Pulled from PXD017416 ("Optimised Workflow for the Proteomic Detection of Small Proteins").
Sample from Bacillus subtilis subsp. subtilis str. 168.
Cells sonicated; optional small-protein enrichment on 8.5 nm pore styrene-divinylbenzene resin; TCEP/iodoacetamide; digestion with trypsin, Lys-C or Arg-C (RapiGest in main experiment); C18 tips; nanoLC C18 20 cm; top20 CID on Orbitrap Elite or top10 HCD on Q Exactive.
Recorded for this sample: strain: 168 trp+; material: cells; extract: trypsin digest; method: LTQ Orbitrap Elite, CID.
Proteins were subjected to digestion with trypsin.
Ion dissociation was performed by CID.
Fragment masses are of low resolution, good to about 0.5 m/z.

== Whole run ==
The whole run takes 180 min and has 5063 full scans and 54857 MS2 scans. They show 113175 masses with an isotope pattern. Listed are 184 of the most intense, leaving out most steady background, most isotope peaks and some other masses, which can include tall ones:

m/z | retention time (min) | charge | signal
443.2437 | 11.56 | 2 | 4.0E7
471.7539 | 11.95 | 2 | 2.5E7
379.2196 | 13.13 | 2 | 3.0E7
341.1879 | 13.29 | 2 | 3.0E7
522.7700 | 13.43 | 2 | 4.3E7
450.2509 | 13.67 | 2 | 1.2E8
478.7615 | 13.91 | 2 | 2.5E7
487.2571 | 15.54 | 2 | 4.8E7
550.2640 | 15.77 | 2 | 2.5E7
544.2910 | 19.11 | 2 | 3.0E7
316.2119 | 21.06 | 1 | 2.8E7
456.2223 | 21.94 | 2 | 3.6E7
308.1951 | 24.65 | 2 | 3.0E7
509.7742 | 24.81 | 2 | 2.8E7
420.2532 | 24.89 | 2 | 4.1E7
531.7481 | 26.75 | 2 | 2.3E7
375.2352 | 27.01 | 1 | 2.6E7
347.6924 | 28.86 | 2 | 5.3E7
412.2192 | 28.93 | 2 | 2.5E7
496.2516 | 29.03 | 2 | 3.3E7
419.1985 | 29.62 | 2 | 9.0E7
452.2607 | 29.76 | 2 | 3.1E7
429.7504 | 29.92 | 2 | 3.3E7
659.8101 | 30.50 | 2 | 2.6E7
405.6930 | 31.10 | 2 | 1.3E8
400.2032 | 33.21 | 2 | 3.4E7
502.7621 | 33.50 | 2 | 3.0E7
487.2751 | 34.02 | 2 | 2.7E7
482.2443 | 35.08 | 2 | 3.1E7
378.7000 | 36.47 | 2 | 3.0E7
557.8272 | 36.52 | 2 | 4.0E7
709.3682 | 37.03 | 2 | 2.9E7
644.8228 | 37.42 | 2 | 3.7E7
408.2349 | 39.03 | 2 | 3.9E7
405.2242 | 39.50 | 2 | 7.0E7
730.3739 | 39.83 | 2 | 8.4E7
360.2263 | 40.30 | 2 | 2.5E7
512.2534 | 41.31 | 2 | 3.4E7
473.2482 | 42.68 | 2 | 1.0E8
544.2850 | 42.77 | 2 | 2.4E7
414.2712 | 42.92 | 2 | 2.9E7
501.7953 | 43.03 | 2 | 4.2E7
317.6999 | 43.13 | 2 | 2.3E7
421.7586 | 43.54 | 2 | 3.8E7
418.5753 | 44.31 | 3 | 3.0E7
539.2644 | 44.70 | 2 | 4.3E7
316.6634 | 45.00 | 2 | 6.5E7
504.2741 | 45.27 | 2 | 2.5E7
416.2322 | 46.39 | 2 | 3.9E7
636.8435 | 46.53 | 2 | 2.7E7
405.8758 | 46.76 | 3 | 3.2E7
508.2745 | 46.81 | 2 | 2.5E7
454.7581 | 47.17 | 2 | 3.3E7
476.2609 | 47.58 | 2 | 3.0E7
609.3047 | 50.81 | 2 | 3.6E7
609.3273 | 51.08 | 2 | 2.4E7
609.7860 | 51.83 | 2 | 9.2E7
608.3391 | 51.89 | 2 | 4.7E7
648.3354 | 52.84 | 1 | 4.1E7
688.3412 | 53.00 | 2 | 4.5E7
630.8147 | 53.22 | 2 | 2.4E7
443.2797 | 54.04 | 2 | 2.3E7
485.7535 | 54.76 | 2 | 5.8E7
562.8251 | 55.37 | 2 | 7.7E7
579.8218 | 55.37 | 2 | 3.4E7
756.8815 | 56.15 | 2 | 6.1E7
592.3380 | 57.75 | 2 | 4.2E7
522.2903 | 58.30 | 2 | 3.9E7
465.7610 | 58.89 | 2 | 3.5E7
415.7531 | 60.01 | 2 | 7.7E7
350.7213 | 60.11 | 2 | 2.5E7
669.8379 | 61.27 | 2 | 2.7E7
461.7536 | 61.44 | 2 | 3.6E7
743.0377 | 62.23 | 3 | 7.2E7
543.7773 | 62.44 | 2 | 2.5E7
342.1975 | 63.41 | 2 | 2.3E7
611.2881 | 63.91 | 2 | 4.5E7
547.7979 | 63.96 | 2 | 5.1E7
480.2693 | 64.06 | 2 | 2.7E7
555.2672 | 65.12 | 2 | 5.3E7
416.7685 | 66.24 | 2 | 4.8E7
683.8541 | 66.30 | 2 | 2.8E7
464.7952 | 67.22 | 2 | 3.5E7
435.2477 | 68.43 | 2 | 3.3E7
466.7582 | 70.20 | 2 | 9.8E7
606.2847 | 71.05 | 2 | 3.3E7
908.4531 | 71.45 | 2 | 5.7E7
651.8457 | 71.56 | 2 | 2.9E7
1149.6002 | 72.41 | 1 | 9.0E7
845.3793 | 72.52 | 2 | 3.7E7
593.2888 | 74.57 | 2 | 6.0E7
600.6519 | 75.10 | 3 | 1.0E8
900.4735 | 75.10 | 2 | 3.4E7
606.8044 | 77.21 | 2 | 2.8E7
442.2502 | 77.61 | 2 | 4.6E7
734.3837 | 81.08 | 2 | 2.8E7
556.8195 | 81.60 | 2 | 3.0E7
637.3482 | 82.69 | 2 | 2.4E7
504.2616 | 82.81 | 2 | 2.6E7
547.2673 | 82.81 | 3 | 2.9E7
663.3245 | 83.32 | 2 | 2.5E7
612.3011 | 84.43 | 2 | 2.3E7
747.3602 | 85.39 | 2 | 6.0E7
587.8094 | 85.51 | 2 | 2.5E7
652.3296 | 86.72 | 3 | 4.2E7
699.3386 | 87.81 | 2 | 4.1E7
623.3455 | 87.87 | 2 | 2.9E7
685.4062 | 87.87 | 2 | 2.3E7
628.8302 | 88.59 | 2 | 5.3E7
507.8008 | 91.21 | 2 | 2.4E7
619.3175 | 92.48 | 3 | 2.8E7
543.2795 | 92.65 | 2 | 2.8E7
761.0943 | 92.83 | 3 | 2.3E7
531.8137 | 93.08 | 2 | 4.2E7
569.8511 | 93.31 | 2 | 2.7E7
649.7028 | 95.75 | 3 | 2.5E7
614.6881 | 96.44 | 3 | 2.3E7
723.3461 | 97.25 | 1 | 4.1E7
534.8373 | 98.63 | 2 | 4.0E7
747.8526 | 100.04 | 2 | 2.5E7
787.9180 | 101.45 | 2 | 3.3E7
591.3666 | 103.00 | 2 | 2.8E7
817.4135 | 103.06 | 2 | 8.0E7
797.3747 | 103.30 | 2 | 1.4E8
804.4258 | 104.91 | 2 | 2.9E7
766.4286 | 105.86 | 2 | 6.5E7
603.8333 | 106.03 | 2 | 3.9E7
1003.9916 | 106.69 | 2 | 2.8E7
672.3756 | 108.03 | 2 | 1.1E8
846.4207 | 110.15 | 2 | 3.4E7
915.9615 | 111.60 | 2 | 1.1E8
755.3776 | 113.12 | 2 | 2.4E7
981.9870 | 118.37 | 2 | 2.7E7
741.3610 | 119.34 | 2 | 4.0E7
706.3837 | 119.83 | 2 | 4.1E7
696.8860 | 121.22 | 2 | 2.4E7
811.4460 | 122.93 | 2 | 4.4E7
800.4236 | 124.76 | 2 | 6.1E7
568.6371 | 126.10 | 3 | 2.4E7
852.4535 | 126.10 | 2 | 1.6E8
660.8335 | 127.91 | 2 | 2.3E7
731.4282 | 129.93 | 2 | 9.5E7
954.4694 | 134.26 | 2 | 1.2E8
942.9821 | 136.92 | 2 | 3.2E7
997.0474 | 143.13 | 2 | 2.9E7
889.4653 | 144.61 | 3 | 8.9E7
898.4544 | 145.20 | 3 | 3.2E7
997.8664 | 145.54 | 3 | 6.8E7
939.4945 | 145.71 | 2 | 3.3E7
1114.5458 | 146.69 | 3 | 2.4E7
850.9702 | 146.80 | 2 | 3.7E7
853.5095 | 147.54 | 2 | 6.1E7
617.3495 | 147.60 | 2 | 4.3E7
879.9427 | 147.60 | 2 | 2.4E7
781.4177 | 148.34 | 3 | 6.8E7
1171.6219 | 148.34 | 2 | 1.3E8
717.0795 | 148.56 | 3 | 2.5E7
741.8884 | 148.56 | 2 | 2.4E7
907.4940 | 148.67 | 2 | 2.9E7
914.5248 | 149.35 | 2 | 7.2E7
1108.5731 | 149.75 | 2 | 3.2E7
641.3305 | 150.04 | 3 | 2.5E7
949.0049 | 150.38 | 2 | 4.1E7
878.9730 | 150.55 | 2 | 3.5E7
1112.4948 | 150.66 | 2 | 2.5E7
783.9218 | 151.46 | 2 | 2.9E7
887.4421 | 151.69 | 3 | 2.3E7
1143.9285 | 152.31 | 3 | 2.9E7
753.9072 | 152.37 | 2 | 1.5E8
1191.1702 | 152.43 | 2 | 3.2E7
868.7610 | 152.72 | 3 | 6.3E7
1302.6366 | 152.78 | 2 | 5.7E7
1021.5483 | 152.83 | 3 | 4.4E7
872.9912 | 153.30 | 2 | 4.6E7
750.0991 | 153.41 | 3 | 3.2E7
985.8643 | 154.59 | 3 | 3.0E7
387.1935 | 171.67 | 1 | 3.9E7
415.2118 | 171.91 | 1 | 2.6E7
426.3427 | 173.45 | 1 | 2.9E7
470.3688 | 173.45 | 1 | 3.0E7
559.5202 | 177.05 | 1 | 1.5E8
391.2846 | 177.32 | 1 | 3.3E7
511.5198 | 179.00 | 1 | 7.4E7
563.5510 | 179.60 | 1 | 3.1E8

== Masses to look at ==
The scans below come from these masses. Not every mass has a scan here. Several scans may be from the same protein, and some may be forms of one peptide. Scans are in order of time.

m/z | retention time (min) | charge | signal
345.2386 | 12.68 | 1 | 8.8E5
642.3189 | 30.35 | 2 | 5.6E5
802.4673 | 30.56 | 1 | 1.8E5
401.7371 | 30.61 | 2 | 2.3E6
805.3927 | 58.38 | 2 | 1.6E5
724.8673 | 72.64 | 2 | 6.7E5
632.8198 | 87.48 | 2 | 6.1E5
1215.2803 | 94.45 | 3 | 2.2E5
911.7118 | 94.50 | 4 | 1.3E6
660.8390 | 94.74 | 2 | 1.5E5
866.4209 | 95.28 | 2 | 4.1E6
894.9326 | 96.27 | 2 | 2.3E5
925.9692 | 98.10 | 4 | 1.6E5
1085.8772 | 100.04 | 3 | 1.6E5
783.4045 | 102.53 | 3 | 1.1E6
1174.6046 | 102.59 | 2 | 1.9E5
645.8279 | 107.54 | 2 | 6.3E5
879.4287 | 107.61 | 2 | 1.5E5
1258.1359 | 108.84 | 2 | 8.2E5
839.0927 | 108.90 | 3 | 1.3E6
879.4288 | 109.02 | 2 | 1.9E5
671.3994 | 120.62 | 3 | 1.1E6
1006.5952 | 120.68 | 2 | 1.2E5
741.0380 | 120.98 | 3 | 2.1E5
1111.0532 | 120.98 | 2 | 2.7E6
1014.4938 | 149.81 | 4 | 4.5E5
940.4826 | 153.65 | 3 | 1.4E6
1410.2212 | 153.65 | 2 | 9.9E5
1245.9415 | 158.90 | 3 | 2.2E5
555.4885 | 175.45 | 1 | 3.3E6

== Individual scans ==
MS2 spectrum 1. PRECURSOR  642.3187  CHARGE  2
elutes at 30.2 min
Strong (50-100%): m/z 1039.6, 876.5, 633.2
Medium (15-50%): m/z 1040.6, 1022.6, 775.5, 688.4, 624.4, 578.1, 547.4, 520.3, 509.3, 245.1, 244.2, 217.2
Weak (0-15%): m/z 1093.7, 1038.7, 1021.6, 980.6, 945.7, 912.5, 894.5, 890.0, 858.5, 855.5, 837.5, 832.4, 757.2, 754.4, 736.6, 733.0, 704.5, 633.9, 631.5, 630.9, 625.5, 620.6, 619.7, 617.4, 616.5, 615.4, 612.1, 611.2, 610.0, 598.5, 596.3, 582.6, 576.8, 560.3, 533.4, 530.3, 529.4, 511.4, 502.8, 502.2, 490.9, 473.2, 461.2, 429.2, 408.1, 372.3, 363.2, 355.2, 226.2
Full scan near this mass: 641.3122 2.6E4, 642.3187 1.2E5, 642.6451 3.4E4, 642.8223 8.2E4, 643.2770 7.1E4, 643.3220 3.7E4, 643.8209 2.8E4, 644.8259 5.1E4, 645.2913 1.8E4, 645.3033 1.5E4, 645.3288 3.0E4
Likeliest peptide: MIYTSGTTGQPK (99%)
Peak annotations: y2 = 244.2, y3 = 372.3, y4 = 429.2, y5 = 530.3, y6 = 631.5, y7 = 688.4, y8 = 775.5, y9 = 876.5, y10 = 1039.6, y10++ = 520.3, y11++ = 576.8, b2 = 245.1, b3 = 408.1, b4 = 509.3, b5 = 596.3, b7 = 754.4, b8 = 855.5, b9 = 912.5, y2-H2O = 226.2, y3-NH3 = 355.2, y9-H2O = 858.5, y10-H2O = 1021.6, y10-H2O++ = 511.4, b8-H2O = 837.5, b9-H2O = 894.5, a2 = 217.2, y10-NH3 or b10-H2O = 1022.6, prec-H2O++ = 633.2

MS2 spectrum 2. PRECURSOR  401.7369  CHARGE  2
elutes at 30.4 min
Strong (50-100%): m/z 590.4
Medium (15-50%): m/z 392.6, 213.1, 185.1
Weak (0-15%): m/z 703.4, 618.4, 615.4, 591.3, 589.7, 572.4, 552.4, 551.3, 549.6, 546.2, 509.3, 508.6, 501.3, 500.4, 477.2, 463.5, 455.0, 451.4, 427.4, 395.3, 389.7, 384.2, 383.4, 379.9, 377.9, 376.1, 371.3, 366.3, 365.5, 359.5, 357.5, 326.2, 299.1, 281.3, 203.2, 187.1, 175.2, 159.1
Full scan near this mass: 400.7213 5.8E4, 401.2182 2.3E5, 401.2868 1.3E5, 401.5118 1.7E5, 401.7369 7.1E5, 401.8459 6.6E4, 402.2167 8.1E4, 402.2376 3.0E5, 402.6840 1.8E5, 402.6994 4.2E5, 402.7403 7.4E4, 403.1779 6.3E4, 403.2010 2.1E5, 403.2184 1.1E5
Likeliest peptide: VLLTGGDK (98%)
Peak annotations: y4 = 376.1, y5 = 477.2, y6 = 590.4, y7 = 703.4, b2 = 213.1, b3 = 326.2, a2 = 185.1, prec-H2O++ = 392.6, y6 isotope = 591.3

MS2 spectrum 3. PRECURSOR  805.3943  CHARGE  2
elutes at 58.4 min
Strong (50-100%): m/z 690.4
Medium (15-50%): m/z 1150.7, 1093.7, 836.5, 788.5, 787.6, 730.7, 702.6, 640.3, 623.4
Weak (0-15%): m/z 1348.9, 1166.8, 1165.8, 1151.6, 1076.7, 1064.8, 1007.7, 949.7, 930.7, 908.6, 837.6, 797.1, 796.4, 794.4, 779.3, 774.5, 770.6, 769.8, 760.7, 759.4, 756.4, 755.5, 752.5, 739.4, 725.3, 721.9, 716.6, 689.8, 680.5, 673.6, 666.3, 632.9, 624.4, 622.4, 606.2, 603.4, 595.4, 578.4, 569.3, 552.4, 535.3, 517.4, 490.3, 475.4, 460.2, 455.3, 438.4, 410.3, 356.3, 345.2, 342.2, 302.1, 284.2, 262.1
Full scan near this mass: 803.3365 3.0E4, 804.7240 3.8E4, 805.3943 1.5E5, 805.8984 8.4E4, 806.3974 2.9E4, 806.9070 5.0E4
Likeliest peptide: KPYTLVNNYGPTEN (99%)
Peak annotations: y2 = 262.1, y4 = 460.2, y5 = 517.4, y6 = 680.5, y7 = 794.4, y8 = 908.6, y9 = 1007.7, b4 = 490.3, b5 = 603.4, b6 = 702.6, b8 = 930.7, b9 = 1093.7, b10 = 1150.7, b12 = 1348.9, b13++ = 739.4, y3-H2O = 345.2, b9-NH3 = 1076.7, prec-H2O++ = 796.4, b10 isotope = 1151.6

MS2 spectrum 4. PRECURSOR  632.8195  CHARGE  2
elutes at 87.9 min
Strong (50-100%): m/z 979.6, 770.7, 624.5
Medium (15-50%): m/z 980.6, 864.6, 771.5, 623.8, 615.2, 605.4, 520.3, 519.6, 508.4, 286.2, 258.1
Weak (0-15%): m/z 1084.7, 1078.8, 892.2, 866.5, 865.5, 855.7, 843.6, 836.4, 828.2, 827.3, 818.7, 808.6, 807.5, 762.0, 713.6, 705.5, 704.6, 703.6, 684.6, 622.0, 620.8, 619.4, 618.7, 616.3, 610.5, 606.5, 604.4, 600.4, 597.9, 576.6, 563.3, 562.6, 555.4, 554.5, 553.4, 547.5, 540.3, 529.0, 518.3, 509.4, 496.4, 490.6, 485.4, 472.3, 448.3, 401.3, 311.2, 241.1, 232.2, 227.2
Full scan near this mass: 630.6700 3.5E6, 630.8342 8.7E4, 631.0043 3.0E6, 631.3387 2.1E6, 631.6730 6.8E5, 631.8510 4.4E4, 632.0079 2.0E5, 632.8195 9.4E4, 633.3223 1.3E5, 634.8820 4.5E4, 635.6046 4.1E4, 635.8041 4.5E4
Likeliest peptide: WVN(deam)GGIEYIGR (98%)
Peak annotations: y2 = 232.2, y4 = 508.4, y7 = 807.5, y8 = 864.6, y9 = 979.6, y9++ = 490.6, b2 = 286.2, b3 = 401.3, a2 = 258.1, a6 = 600.4, prec-H2O++ = 623.8, y4 isotope = 509.4, y8 isotope = 865.5, y9 isotope = 980.6

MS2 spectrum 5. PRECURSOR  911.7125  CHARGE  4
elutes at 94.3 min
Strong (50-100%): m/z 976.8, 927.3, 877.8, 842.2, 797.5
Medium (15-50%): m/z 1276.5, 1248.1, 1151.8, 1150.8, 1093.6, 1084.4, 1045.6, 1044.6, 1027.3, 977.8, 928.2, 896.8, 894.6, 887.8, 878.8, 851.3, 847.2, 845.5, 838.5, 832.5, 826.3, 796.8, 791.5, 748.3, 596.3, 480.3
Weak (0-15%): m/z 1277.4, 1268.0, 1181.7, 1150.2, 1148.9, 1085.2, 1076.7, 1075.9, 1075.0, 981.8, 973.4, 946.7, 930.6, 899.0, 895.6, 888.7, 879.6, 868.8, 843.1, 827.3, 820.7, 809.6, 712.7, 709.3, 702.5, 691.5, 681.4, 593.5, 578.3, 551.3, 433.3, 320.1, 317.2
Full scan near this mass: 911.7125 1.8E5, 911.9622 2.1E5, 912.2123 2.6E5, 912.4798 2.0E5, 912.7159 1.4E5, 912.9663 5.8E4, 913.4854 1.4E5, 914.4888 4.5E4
Relative to scan 3, the neutral mass is about 2034.05 Da heavier. Recurring here: scan 3's b6, b8 and b9.
Likeliest peptide: KPYTLVNNYGPTENTVVATSAEIHPEEGSLSIGR (99%)
Peak annotations: y10 = 1044.6, y11 = 1181.7, y15++ = 791.5, y16++ = 842.2, y17++ = 877.8, y18++ = 927.3, y19++ = 976.8, y20++ = 1027.3, y21++ = 1084.4, y22++ = 1148.9, y24+++ = 832.5, y25+++ = 851.3, b6 = 702.5, b8 = 930.6, b9 = 1093.6, b15++ = 847.2, b16++ = 896.8, b18++ or y28+++ = 981.8, y10 isotope = 1045.6

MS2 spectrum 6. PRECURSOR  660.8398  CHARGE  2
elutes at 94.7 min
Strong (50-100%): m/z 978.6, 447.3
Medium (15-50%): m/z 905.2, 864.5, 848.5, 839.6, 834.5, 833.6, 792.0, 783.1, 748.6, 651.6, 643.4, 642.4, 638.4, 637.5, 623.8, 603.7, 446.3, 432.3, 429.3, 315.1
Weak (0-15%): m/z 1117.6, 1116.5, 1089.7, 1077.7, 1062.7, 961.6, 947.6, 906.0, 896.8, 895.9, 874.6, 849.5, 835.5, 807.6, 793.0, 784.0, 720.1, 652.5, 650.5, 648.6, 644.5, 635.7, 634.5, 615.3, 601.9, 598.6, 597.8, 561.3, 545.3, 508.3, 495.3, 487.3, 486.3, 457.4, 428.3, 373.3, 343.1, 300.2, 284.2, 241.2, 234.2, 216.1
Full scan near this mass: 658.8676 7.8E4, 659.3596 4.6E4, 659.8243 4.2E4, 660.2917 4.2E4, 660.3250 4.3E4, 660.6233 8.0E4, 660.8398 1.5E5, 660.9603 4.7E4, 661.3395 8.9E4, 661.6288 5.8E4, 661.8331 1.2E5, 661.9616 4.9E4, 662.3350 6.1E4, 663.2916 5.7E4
Relative to scan 4, the neutral mass is about 56.04 Da heavier. Shared peaks include that scan's y4, y7 and y8. Moved by the same mass: scan 4's b3 to 457.4.
Likeliest peptide: (cam)-WVNGGIEYIGR (85%) or something else (15%)
Peak annotations: y4 = 508.3, y5 = 637.5, y7 = 807.6, y8 = 864.5, y9 = 978.6, y10 = 1077.7, b2 = 343.1, b3 = 457.4, b9 = 1089.7, y9-NH3 = 961.6, a1 = 216.1, a2 = 315.1, a3 = 429.3, a4 = 486.3

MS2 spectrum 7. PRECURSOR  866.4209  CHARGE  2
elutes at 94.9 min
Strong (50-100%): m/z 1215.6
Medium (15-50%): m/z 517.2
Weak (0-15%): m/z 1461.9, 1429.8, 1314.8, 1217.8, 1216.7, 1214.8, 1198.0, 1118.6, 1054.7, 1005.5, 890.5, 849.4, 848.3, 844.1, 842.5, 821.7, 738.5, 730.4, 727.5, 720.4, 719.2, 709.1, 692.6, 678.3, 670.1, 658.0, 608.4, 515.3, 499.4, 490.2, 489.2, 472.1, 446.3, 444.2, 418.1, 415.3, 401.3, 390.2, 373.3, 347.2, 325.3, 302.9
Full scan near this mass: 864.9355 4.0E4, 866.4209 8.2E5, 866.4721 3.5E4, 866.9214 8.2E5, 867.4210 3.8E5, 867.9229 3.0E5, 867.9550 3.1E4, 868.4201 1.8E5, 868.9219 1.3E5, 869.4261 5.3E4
Likeliest peptide: AGAAFVPIDPDYPDQR (99%)
Peak annotations: y4 = 515.3, y5 = 678.3, y7 = 890.5, y8 = 1005.5, y9 = 1118.6, y10 = 1215.6, y10++ = 608.4, y11++ = 658.0, y12 = 1461.9, b6 = 517.2, b8 = 727.5, b9 = 842.5, b12 = 1217.8, b14 = 1429.8, b6-H2O = 499.4, a6 = 489.2, y10 isotope = 1216.7

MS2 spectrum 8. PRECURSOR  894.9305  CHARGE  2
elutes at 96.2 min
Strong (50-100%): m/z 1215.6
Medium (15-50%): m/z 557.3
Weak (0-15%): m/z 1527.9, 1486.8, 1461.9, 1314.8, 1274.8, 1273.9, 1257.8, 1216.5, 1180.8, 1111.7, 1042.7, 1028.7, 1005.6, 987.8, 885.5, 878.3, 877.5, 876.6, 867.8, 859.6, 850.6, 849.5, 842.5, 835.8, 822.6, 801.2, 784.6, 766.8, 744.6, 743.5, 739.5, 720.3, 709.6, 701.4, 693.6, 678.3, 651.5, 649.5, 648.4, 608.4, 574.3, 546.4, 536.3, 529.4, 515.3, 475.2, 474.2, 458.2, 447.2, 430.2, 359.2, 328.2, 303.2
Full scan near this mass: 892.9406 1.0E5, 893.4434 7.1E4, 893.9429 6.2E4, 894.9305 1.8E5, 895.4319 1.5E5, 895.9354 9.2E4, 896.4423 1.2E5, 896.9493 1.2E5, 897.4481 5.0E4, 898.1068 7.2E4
Relative to scan 7, the neutral mass is about 57.02 Da heavier. The peaks in common include scan 7's y4, y5, y8, y10, y10++ and y12. Shifted by that mass: that scan's b6 to 574.3, b12 to 1274.8.
Likeliest peptide: (cam)-AGAAFVPIDPDYPDQR (65%) or something else (35%)
Peak annotations: y2 = 303.2, y4 = 515.3, y5 = 678.3, y8 = 1005.6, y10 = 1215.6, y10++ = 608.4, y11 = 1314.8, y12 = 1461.9, b4 = 328.2, b5 = 475.2, b6 = 574.3, b12 = 1274.8, b5-NH3 = 458.2, b6-NH3 = 557.3, a5 = 447.2, y10 isotope = 1216.5

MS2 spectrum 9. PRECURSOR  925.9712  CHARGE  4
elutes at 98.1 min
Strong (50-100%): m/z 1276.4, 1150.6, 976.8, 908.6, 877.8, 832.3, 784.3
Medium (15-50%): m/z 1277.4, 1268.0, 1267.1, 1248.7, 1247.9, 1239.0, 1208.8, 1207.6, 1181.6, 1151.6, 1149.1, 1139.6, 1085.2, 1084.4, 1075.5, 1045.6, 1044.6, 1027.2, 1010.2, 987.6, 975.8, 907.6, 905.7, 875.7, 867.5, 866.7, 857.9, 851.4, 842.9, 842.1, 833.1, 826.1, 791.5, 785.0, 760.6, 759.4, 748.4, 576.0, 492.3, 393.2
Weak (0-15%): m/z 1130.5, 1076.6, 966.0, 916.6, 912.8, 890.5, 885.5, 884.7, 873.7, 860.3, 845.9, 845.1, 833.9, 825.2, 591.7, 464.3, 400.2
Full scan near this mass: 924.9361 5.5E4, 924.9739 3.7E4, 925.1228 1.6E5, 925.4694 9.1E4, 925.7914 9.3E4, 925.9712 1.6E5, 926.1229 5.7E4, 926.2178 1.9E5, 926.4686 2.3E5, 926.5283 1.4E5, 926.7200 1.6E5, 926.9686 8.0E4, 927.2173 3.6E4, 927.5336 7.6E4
Likeliest peptide: (cam)-KPYTLVNNYGPTENTVVATSAEIHPEEGSLSIGR (30%) or something else (70%)
Peak annotations: y10 = 1044.6, y11 = 1181.6, y15++ = 791.5, y16++ = 842.1, y17++ = 877.8, y19++ = 976.8, y20++ = 1027.2, y21++ = 1084.4, y24++ = 1247.9, y24+++ = 832.3, y25++ = 1276.4, y25+++ = 851.4, y26+++ = 905.7, b6 = 759.4, b8 = 987.6, b9 = 1150.6, b9++ = 576.0, b10 = 1207.6, b14++ = 825.2, b15++ = 875.7, b18++ = 1010.2, b21++ or y22-H2O++ = 1139.6, b6 isotope = 760.6, y10 isotope = 1045.6, b9 isotope = 1151.6, b10 isotope = 1208.8

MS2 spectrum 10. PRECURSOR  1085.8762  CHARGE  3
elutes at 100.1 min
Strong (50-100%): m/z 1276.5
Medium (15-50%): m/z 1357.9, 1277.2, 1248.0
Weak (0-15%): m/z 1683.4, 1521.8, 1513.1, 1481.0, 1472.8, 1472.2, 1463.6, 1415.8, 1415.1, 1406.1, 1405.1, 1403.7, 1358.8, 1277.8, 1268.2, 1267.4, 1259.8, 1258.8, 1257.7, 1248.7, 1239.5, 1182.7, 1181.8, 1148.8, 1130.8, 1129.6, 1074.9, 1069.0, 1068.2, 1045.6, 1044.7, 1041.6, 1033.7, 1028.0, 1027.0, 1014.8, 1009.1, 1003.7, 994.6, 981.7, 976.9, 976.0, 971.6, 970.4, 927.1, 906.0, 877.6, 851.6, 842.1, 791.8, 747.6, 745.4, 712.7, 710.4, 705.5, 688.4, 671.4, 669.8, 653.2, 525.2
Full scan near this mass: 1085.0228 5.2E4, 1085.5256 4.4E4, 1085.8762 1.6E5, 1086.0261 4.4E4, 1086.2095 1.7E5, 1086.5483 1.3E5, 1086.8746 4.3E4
Compared with scan 5, the neutral mass is about 388.21 Da lighter. Recurring here: scan 5's y10, y11, y16++, y17++, y18++, y20++ and y22++. Shifted by that mass: scan 5's b9 to 705.5 (b6 here).
Likeliest peptide: TLVNNYGPTENTVVATSAEIHPEEGSLSIGR (99%)
Peak annotations: y10 = 1044.7, y11 = 1181.8, y16++ = 842.1, y17++ = 877.6, y18++ = 927.1, y20++ = 1027.0, y22++ = 1148.8, y24++ = 1248.0, y25++ = 1276.5, y26++ = 1357.9, y28++ = 1472.2, y29+++ = 1014.8, b6 = 705.5, b13 = 1403.7, y7-H2O = 671.4, b5-NH3 = 525.2, b6-NH3 = 688.4, b7-NH3 = 745.4, y10 isotope = 1045.6, y11 isotope = 1182.7

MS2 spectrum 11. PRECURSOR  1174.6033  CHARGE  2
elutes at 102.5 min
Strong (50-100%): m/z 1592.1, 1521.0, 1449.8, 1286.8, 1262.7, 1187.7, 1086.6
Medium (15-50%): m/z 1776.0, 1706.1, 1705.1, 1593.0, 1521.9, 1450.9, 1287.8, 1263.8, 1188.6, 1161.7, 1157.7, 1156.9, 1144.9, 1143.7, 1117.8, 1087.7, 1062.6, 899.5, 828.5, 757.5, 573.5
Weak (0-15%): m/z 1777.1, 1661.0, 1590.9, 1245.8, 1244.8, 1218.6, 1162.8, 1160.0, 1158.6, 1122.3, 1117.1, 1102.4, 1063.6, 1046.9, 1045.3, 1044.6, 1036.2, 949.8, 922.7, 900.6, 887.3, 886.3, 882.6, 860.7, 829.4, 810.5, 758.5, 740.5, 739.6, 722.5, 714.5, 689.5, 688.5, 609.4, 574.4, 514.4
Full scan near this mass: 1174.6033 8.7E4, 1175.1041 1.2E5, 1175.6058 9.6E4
Likeliest peptide: DKGGNTAIAAYVTPETADIEALK (99%)
Peak annotations: y5 = 573.5, y6 = 688.5, y8 = 860.7, y10 = 1086.6, y11 = 1187.7, y12 = 1286.8, y13 = 1449.8, y14 = 1521.0, y15 = 1592.1, y16 = 1705.1, y17 = 1776.0, y22++ = 1117.1, b8 = 757.5, b9 = 828.5, b10 = 899.5, b11 = 1062.6, b12 = 1161.7, b13 = 1262.7, b17 = 1661.0, b21++ = 1045.3, b8-H2O = 739.6, b8-NH3 = 740.5, b9-H2O = 810.5, b10-NH3 = 882.6, b11-H2O = 1044.6, b12-H2O = 1143.7, b13-H2O = 1244.8, b13-NH3 = 1245.8, y5 isotope = 574.4, b8 isotope = 758.5, b9 isotope = 829.4, b10 isotope = 900.6, b11 isotope = 1063.6, y10 isotope = 1087.7, b12 isotope = 1162.8, y11 isotope = 1188.6, b13 isotope = 1263.8, y12 isotope = 1287.8, y13 isotope = 1450.9, y14 isotope = 1521.9, y15 isotope = 1593.0, y16 isotope = 1706.1, y17 isotope = 1777.1

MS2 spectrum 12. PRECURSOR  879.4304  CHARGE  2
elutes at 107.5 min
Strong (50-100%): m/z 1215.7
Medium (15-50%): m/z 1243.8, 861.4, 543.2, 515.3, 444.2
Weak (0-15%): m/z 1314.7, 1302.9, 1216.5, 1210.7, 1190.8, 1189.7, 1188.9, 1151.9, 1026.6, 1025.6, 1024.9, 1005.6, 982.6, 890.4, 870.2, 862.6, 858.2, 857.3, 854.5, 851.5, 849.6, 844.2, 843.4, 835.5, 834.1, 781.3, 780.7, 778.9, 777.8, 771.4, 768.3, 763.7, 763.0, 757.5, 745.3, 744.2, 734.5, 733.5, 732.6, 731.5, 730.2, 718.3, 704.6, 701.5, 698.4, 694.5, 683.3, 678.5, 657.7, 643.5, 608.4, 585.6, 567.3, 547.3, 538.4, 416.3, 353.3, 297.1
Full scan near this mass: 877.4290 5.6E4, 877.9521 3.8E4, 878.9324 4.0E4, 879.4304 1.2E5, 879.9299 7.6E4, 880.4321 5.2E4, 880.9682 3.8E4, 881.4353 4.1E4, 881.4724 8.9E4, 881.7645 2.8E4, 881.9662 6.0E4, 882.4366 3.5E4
Likeliest peptide: (+26)-AGAAFVPIDPDYPDQR (40%) or something else (60%)
Peak annotations: y4 = 515.3, y5 = 678.5, y7 = 890.4, y8 = 1005.6, y10 = 1215.7, y10++ = 608.4, y11 = 1314.7, y12++ = 731.5, b4 = 297.1, b5 = 444.2, b6 = 543.2, b12 = 1243.8, a5 = 416.3, y10 isotope = 1216.5

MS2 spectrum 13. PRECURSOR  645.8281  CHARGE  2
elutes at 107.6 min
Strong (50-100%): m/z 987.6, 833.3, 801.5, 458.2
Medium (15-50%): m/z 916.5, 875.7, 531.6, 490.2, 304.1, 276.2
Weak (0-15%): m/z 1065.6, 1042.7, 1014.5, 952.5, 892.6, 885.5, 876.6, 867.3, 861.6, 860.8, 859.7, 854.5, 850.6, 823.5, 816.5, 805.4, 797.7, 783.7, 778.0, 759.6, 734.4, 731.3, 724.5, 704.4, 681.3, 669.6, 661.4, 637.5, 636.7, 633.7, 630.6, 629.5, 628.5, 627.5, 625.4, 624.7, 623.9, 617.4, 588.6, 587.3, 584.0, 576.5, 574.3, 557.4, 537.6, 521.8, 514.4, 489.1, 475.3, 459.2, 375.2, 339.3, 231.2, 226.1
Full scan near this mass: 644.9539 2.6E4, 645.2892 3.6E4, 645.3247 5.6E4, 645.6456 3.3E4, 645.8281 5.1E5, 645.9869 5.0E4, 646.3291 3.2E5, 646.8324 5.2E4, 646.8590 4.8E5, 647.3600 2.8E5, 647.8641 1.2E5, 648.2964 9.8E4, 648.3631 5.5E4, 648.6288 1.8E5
Likeliest peptide: (cam)-FVADPFVPGER (75%) or something else (25%)
Peak annotations: y4 = 458.2, y5 = 557.4, y6 = 704.4, y7 = 801.5, y8 = 916.5, b3 = 375.2, b4 = 490.2, b5 = 587.3, b6 = 734.4, b7 = 833.3, a2 = 276.2, a7 = 805.4, y2 or b2 = 304.1, y9 or b9 = 987.6, prec-H2O++ = 636.7, y4 isotope = 459.2

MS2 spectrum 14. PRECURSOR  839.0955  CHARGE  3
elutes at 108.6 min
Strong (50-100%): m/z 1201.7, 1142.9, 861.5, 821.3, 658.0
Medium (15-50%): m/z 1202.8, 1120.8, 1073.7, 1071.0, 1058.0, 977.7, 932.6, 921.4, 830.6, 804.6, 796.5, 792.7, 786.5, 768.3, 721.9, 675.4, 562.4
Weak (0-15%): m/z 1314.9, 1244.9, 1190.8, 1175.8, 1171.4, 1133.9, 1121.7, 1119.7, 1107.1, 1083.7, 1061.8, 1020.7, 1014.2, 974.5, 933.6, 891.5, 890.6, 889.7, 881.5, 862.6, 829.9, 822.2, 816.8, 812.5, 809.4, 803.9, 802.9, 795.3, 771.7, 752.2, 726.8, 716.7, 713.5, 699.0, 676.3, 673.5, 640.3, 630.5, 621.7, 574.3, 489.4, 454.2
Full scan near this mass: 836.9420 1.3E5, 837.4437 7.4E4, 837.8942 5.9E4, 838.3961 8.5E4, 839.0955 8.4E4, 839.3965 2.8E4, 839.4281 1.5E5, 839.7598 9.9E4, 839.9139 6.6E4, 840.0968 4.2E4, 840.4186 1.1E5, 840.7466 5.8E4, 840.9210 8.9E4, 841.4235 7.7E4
Likeliest peptide: VYILGEGNQVQPEGVAGELC(cam)VAGR (90%)
Peak annotations: y5 = 562.4, y8 = 861.5, y9 = 932.6, y13++ = 658.0, y14++ = 721.9, y15++ = 771.7, y20++ = 1014.2, b4 = 489.4, b9 = 974.5, b10 = 1073.7, b11 = 1201.7, b15++ = 792.7, b19++ = 977.7, b21++ = 1107.1, b22++ = 1142.9, b23++ = 1171.4, y7-H2O = 786.5, y6 or b6 = 675.4, y8 isotope = 862.6, y9 isotope = 933.6, b11 isotope = 1202.8

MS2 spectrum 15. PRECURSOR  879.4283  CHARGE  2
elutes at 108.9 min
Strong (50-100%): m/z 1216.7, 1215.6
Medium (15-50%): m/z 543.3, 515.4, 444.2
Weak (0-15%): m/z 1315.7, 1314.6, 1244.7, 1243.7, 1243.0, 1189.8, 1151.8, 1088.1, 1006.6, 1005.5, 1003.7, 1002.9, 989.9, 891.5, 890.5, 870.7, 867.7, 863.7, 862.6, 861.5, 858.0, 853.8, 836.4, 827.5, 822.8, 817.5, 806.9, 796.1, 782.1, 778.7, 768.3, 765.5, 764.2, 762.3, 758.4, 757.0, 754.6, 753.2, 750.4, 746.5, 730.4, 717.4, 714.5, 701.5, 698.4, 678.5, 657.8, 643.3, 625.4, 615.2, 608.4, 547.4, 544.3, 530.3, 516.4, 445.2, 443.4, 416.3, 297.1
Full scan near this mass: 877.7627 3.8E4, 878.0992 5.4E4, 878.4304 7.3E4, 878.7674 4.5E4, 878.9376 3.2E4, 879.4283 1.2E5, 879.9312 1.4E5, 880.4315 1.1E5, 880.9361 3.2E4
Likeliest peptide: (+26)-AGAAFVPIDPDYPDQR (40%) or something else (60%)
Peak annotations: y4 = 515.4, y5 = 678.5, y7 = 890.5, y8 = 1005.5, y10 = 1215.6, y10++ = 608.4, y11 = 1314.6, b4 = 297.1, b5 = 444.2, b6 = 543.3, b12 = 1243.7, a5 = 416.3, b5 isotope = 445.2, y4 isotope = 516.4, b6 isotope = 544.3, y7 isotope = 891.5, y8 isotope = 1006.6, y10 isotope = 1216.7, b12 isotope = 1244.7

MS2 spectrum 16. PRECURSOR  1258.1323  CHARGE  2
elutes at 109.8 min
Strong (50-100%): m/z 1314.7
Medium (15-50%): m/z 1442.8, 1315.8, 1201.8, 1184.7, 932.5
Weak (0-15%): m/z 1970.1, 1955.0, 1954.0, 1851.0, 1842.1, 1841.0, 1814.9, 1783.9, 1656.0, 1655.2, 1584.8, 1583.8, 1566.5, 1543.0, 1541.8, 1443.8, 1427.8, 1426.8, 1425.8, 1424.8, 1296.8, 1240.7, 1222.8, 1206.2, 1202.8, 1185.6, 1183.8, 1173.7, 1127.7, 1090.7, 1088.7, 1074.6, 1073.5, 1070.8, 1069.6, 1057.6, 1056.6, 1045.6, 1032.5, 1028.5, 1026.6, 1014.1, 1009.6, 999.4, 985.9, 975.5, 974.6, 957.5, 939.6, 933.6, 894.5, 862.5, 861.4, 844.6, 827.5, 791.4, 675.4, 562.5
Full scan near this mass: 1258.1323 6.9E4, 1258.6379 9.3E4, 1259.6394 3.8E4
The same neutral mass as scan 14, in a different charge state. The peaks in common include that scan's b9, b10, b11, y5, y8, y9 and y20++.
Likeliest peptide: VYILGEGNQVQPEGVAGELC(cam)VAGR (99%)
Peak annotations: y5 = 562.5, y8 = 861.4, y9 = 932.5, y11 = 1088.7, y13 = 1314.7, y14 = 1442.8, y15 = 1541.8, y17 = 1783.9, y19 = 1970.1, y20++ = 1014.1, b9 = 974.6, b10 = 1073.5, b11 = 1201.8, b15 = 1583.8, b19 = 1954.0, y8-NH3 = 844.6, y13-H2O = 1296.8, y14-H2O = 1424.8, y14-NH3 = 1425.8, b9-NH3 = 957.5, b10-NH3 = 1056.6, b11-H2O = 1183.8, b11-NH3 = 1184.7, a10 = 1045.6, a11 = 1173.7, y8 isotope = 862.5, y9 isotope = 933.6, b9 isotope = 975.5, b10-NH3 isotope = 1057.6, b10 isotope = 1074.6, b11-NH3 isotope = 1185.6, b11 isotope = 1202.8, y13 isotope = 1315.8, y14-NH3 isotope = 1426.8, y14 isotope = 1443.8, b15 isotope = 1584.8, b19 isotope = 1955.0

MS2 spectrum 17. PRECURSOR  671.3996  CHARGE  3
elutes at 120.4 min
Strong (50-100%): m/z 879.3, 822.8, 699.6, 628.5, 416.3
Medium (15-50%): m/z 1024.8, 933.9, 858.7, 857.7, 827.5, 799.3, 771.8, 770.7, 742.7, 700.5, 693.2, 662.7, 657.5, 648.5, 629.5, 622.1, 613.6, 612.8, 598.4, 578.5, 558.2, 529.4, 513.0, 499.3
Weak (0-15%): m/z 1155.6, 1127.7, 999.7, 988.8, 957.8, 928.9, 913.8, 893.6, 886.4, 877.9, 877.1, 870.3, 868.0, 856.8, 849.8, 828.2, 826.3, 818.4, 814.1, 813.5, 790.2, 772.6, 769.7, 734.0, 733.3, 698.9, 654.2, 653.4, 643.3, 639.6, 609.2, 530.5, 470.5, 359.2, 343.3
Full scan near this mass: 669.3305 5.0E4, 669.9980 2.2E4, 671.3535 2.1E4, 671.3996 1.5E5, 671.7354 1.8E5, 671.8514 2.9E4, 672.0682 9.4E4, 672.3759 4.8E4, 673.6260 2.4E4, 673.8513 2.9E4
Likeliest peptide: VGVLTKPSLEMSAAVLGVLK (99%)
Peak annotations: y3 = 359.2, y4 = 416.3, y5 = 529.4, y6 = 628.5, y7 = 699.6, y8 = 770.7, y9 = 857.7, y10 = 988.8, y16++ = 822.8, y17++ = 879.3, y18++ = 928.9, b5 = 470.5, b6 = 598.4, b10 = 1024.8, b10++ = 513.0, b11 = 1155.6, b11++ = 578.5, b12++ = 622.1, b13++ = 657.5, b14++ = 693.2, b15++ = 742.7, b16++ = 799.3, b17++ = 827.5, b18++ = 877.1, b19++ = 933.9, y16-H2O++ = 813.5, b13-H2O++ = 648.5, b16-H2O++ = 790.2, b17-H2O++ = 818.4, y5 isotope = 530.5, y6 isotope = 629.5, y7 isotope = 700.5, y8 isotope = 771.8, y9 isotope = 858.7

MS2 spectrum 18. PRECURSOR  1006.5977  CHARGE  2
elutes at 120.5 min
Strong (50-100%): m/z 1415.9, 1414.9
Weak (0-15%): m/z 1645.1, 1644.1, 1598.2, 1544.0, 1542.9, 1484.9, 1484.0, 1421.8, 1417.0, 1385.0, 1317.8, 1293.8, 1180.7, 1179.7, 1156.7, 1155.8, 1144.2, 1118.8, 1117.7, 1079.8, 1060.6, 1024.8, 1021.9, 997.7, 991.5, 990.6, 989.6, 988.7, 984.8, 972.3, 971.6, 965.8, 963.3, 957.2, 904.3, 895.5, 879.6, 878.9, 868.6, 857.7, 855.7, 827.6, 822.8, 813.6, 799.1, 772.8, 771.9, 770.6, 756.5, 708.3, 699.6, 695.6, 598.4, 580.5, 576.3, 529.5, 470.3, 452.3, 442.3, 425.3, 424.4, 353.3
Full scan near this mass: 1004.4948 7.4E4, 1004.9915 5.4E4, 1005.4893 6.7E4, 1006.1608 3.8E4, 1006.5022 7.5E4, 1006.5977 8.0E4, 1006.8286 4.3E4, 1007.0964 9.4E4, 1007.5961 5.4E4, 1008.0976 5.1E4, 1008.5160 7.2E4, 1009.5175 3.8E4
Same neutral mass as scan 17, in a different charge state and at about the same time. Recurring here: scan 17's b5, b6, b11, y5, y7, y8, y9 and y10.
Likeliest peptide: VGVLTKPSLEMSAAVLGVLK (99%)
Peak annotations: y5 = 529.5, y7 = 699.6, y8 = 770.6, y9 = 857.7, y10 = 988.7, y11 = 1117.7, y13 = 1317.8, y14 = 1414.9, y15 = 1542.9, y16 = 1644.1, y19++ = 957.2, b5 = 470.3, b6 = 598.4, b7 = 695.6, b9 = 895.5, b11 = 1155.8, b15 = 1484.0, y10-NH3 = 971.6, b5-H2O = 452.3, b6-H2O = 580.5, a5 = 442.3, prec-H2O++ = 997.7, y11 isotope = 1118.8, b11 isotope = 1156.7, y14 isotope = 1415.9, b15 isotope = 1484.9, y15 isotope = 1544.0, y16 isotope = 1645.1

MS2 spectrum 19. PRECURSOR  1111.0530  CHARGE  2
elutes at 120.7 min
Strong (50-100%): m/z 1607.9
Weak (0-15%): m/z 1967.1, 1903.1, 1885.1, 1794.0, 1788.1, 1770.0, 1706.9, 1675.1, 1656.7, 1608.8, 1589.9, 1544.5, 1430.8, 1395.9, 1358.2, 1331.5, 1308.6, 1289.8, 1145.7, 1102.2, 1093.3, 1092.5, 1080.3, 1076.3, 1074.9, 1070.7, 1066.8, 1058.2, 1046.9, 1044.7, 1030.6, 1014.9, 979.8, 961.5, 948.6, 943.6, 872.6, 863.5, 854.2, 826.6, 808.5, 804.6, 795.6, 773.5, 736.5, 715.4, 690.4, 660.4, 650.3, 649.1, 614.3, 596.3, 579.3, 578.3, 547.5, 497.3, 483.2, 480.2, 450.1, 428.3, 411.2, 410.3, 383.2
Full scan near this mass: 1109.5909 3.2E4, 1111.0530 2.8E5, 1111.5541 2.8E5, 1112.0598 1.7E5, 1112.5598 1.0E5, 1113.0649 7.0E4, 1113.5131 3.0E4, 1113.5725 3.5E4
Likeliest peptide: QEGISVPDSYTGDVILLDGSR (99%)
Peak annotations: y5 = 547.5, y6 = 660.4, y7 = 773.5, y8 = 872.6, y10 = 1044.7, y11 = 1145.7, y12 = 1308.6, y13 = 1395.9, y15 = 1607.9, y15++ = 804.6, y16 = 1706.9, y17 = 1794.0, b6 = 614.3, y15-H2O = 1589.9, b6-H2O = 596.3, b8-H2O = 808.5, b13-H2O = 1331.5, b18-H2O = 1885.1, prec-H2O++ = 1102.2, y15 isotope = 1608.8

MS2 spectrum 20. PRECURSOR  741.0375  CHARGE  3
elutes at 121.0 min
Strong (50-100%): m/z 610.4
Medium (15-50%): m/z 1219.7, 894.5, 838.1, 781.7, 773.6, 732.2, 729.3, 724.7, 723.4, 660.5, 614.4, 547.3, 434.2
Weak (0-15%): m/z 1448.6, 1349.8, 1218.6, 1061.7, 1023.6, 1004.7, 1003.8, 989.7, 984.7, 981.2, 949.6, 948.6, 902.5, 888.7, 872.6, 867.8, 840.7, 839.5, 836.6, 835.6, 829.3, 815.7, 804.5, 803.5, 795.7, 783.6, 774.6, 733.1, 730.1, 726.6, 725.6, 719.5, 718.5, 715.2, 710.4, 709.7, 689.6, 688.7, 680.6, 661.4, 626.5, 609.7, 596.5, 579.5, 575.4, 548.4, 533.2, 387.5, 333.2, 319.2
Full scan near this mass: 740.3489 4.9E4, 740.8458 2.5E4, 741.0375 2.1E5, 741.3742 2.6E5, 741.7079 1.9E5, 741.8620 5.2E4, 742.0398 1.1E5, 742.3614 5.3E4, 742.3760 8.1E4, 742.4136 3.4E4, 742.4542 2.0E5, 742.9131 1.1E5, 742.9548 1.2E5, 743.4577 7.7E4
Same neutral mass as scan 19, in a different charge state and at about the same time. Shared peaks include scan 19's b6, y5, y6, y7, y8 and y15++.
Likeliest peptide: QEGISVPDSYTGDVILLDGSR (90%)
Peak annotations: y3 = 319.2, y4 = 434.2, y5 = 547.3, y6 = 660.5, y7 = 773.6, y7++ = 387.5, y8 = 872.6, y15++ = 804.5, b6 = 614.4, b14 = 1448.6, b14++ = 724.7, b15++ = 781.7, b16++ = 838.1, b17++ = 894.5, y5 isotope = 548.4, y6 isotope = 661.4, y7 isotope = 774.6

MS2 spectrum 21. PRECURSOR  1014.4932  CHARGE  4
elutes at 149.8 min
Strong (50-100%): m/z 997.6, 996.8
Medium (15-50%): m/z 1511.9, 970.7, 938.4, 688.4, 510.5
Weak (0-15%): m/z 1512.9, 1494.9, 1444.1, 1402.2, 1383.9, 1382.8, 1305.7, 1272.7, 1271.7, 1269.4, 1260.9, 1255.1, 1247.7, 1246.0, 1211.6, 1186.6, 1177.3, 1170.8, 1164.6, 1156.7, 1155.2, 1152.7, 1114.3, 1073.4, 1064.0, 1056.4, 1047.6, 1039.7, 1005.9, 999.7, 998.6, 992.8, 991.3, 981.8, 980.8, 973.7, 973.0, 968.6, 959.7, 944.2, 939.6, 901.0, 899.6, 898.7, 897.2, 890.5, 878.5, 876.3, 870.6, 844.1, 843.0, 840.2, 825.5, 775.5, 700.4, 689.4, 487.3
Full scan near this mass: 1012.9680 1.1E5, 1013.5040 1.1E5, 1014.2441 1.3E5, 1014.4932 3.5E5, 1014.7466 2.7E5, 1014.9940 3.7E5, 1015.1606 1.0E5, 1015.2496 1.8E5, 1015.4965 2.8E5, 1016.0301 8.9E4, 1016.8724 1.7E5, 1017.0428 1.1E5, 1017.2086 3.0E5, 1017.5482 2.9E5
Likeliest peptide: TILSLPLDENDEGNPETAVTAENLAYMIYTSGTTGQPK via the M+1 peak (50%) or something else (50%)
Peak annotations: y7 = 688.4, y8 = 775.5, y10 = 1039.7, y11 = 1152.7, y18++ = 973.0, y20++ = 1073.4, b11 = 1211.6, b14 = 1511.9, b24++ = 1269.4, b5-H2O = 510.5, b14-NH3 = 1494.9, y7 isotope = 689.4, b14 isotope = 1512.9

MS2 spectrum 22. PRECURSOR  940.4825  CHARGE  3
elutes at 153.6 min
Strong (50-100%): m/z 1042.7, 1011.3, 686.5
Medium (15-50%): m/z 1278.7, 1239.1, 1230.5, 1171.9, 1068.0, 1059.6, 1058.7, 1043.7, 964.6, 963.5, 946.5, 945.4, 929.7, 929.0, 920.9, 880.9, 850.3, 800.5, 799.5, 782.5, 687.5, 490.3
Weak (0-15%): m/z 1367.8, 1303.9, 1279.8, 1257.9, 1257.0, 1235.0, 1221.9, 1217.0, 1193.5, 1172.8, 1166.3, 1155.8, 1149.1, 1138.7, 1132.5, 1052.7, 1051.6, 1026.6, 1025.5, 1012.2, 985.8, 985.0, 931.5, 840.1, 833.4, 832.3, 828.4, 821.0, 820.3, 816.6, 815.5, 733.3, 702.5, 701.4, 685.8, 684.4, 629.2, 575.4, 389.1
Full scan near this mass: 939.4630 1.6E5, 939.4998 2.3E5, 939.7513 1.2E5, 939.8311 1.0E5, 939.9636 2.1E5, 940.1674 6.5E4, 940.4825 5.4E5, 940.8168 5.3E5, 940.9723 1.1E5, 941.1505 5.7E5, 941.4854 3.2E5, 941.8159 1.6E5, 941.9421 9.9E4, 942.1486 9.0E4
Likeliest peptide: ETLPDYMIPAFWVTLNELPVTANGK (99%)
Peak annotations: y4 = 389.1, y5 = 490.3, y7 = 686.5, y8 = 799.5, y10 = 1042.7, y11 = 1155.8, y12 = 1257.0, y12++ = 629.2, y17++ = 929.0, y18++ = 985.8, y20++ = 1132.5, y22++ = 1239.1, b7 = 850.3, b8 = 963.5, b11 = 1278.7, b12++ = 733.3, b17++ = 1011.3, b18++ = 1068.0, y10-NH3 = 1025.5, y11-NH3 = 1138.7, b6-H2O = 701.4, b8-H2O = 945.4, b18-H2O++ = 1058.7, b13++ or y8-NH3 = 782.5, y16++ or b15-H2O++ = 880.9, y7 isotope = 687.5, y8 isotope = 800.5, b8 isotope = 964.6, y10-NH3 isotope = 1026.6, y10 isotope = 1043.7, b11 isotope = 1279.8

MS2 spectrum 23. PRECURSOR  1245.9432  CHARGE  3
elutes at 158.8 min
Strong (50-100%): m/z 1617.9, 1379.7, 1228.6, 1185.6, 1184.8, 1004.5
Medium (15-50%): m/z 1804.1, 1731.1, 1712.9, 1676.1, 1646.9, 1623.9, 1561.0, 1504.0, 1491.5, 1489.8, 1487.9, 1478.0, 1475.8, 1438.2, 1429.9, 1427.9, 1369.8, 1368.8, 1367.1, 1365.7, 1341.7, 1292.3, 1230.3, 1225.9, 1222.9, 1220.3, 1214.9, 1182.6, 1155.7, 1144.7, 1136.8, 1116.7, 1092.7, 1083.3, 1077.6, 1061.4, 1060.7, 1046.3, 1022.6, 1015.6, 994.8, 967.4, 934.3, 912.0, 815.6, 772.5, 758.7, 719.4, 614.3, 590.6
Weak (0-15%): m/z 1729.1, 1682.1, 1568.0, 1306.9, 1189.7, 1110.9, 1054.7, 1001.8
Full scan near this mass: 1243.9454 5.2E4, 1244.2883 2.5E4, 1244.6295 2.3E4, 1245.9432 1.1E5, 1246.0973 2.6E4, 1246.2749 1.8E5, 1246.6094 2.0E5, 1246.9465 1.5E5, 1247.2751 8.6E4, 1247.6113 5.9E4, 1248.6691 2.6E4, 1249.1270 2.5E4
Likeliest peptide: LNDYFETNGVTITFLPTQLAEQ(deam)FMELENTSLR (65%) or LNDYFETNGVTITFLPTQ(deam)LAEQFMELENTSLR (15%) or LNDYFETN(deam)GVTITFLPTQLAEQFMELENTSLR (5%) or something else (15%)
Peak annotations for the leading candidate: y5 = 590.6, y6 = 719.4, y9 = 1092.7, y11 = 1368.8, y17++ = 1004.5, y18++ = 1061.4, y22++ = 1292.3, y23++ = 1341.7, y26++ = 1478.0, b21++ = 1184.8

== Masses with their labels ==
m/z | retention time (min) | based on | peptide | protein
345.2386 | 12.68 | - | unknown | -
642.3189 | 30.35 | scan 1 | MIYTSGTTGQPK | srfAB (or a close relative)
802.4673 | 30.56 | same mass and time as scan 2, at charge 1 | VLLTGGDK | srfAB (or a close relative)
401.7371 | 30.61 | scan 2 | VLLTGGDK | srfAB (or a close relative)
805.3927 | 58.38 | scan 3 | KPYTLVNNYGPTEN | srfAB (or a close relative)
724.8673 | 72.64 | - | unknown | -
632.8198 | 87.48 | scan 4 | WVN(deam)GGIEYIGR | srfAB
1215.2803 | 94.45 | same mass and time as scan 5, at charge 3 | KPYTLVNNYGPTENTVVATSAEIHPEEGSLSIGR | srfAB (or a close relative)
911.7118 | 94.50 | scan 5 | KPYTLVNNYGPTENTVVATSAEIHPEEGSLSIGR | srfAB (or a close relative)
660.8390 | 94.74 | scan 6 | (cam)-WVNGGIEYIGR | srfAB
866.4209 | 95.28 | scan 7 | AGAAFVPIDPDYPDQR | srfAB (or a close relative)
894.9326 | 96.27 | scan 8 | (cam)-AGAAFVPIDPDYPDQR (uncertain) | srfAB (or a close relative), if the peptide is right
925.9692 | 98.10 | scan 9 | (cam)-KPYTLVNNYGPTENTVVATSAEIHPEEGSLSIGR (only a guess) | srfAB (or a close relative), if the peptide is right
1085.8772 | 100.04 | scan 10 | TLVNNYGPTENTVVATSAEIHPEEGSLSIGR | srfAB (or a close relative)
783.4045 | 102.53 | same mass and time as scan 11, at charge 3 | DKGGNTAIAAYVTPETADIEALK | srfAB
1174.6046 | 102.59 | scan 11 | DKGGNTAIAAYVTPETADIEALK | srfAB
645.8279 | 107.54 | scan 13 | (cam)-FVADPFVPGER (uncertain) | srfAB (or a close relative), if the peptide is right
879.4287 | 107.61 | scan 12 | (+26)-AGAAFVPIDPDYPDQR (only a guess) | srfAB (or a close relative), if the peptide is right
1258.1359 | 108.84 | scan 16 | VYILGEGNQVQPEGVAGELC(cam)VAGR | srfAB (or a close relative)
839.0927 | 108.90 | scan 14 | VYILGEGNQVQPEGVAGELC(cam)VAGR | srfAB (or a close relative)
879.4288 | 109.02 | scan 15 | (+26)-AGAAFVPIDPDYPDQR (only a guess) | srfAB (or a close relative), if the peptide is right
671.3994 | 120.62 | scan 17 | VGVLTKPSLEMSAAVLGVLK | srfAB (or a close relative)
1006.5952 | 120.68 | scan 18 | VGVLTKPSLEMSAAVLGVLK | srfAB (or a close relative)
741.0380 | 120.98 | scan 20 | QEGISVPDSYTGDVILLDGSR | srfAB (or a close relative)
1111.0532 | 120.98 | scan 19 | QEGISVPDSYTGDVILLDGSR | srfAB (or a close relative)
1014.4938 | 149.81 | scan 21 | TILSLPLDENDEGNPETAVTAENLAYMIYTSGTTGQPK via the M+1 peak (uncertain) | srfAB, if the peptide is right
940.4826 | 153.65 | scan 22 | ETLPDYMIPAFWVTLNELPVTANGK | srfAB (or a close relative)
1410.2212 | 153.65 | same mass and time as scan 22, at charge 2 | ETLPDYMIPAFWVTLNELPVTANGK | srfAB (or a close relative)
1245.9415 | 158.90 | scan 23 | LNDYFETNGVTITFLPTQLAEQ(deam)FMELENTSLR (site uncertain) | srfAB (or a close relative)
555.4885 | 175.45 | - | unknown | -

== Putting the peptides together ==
- Scans 1, 2, 3, 4, 5, 6, 7, 10, 11, 14, 16, 17, 18, 19, 20, 22 and 23: 13 peptides of Surfactin synthase subunit 2 (srfAB, Q04747). These scans cover residues 2594-2629, 2645-2665, 2692-2703, 2770-2809, 2816-2849, 2856-2879, 2916-2926, 2963-2985 and 2990-3014 of its 3583 residues. 11 of the peptides could also come from a close relative. Scans 8, 9, 12, 13, 15 and 21 may belong here too.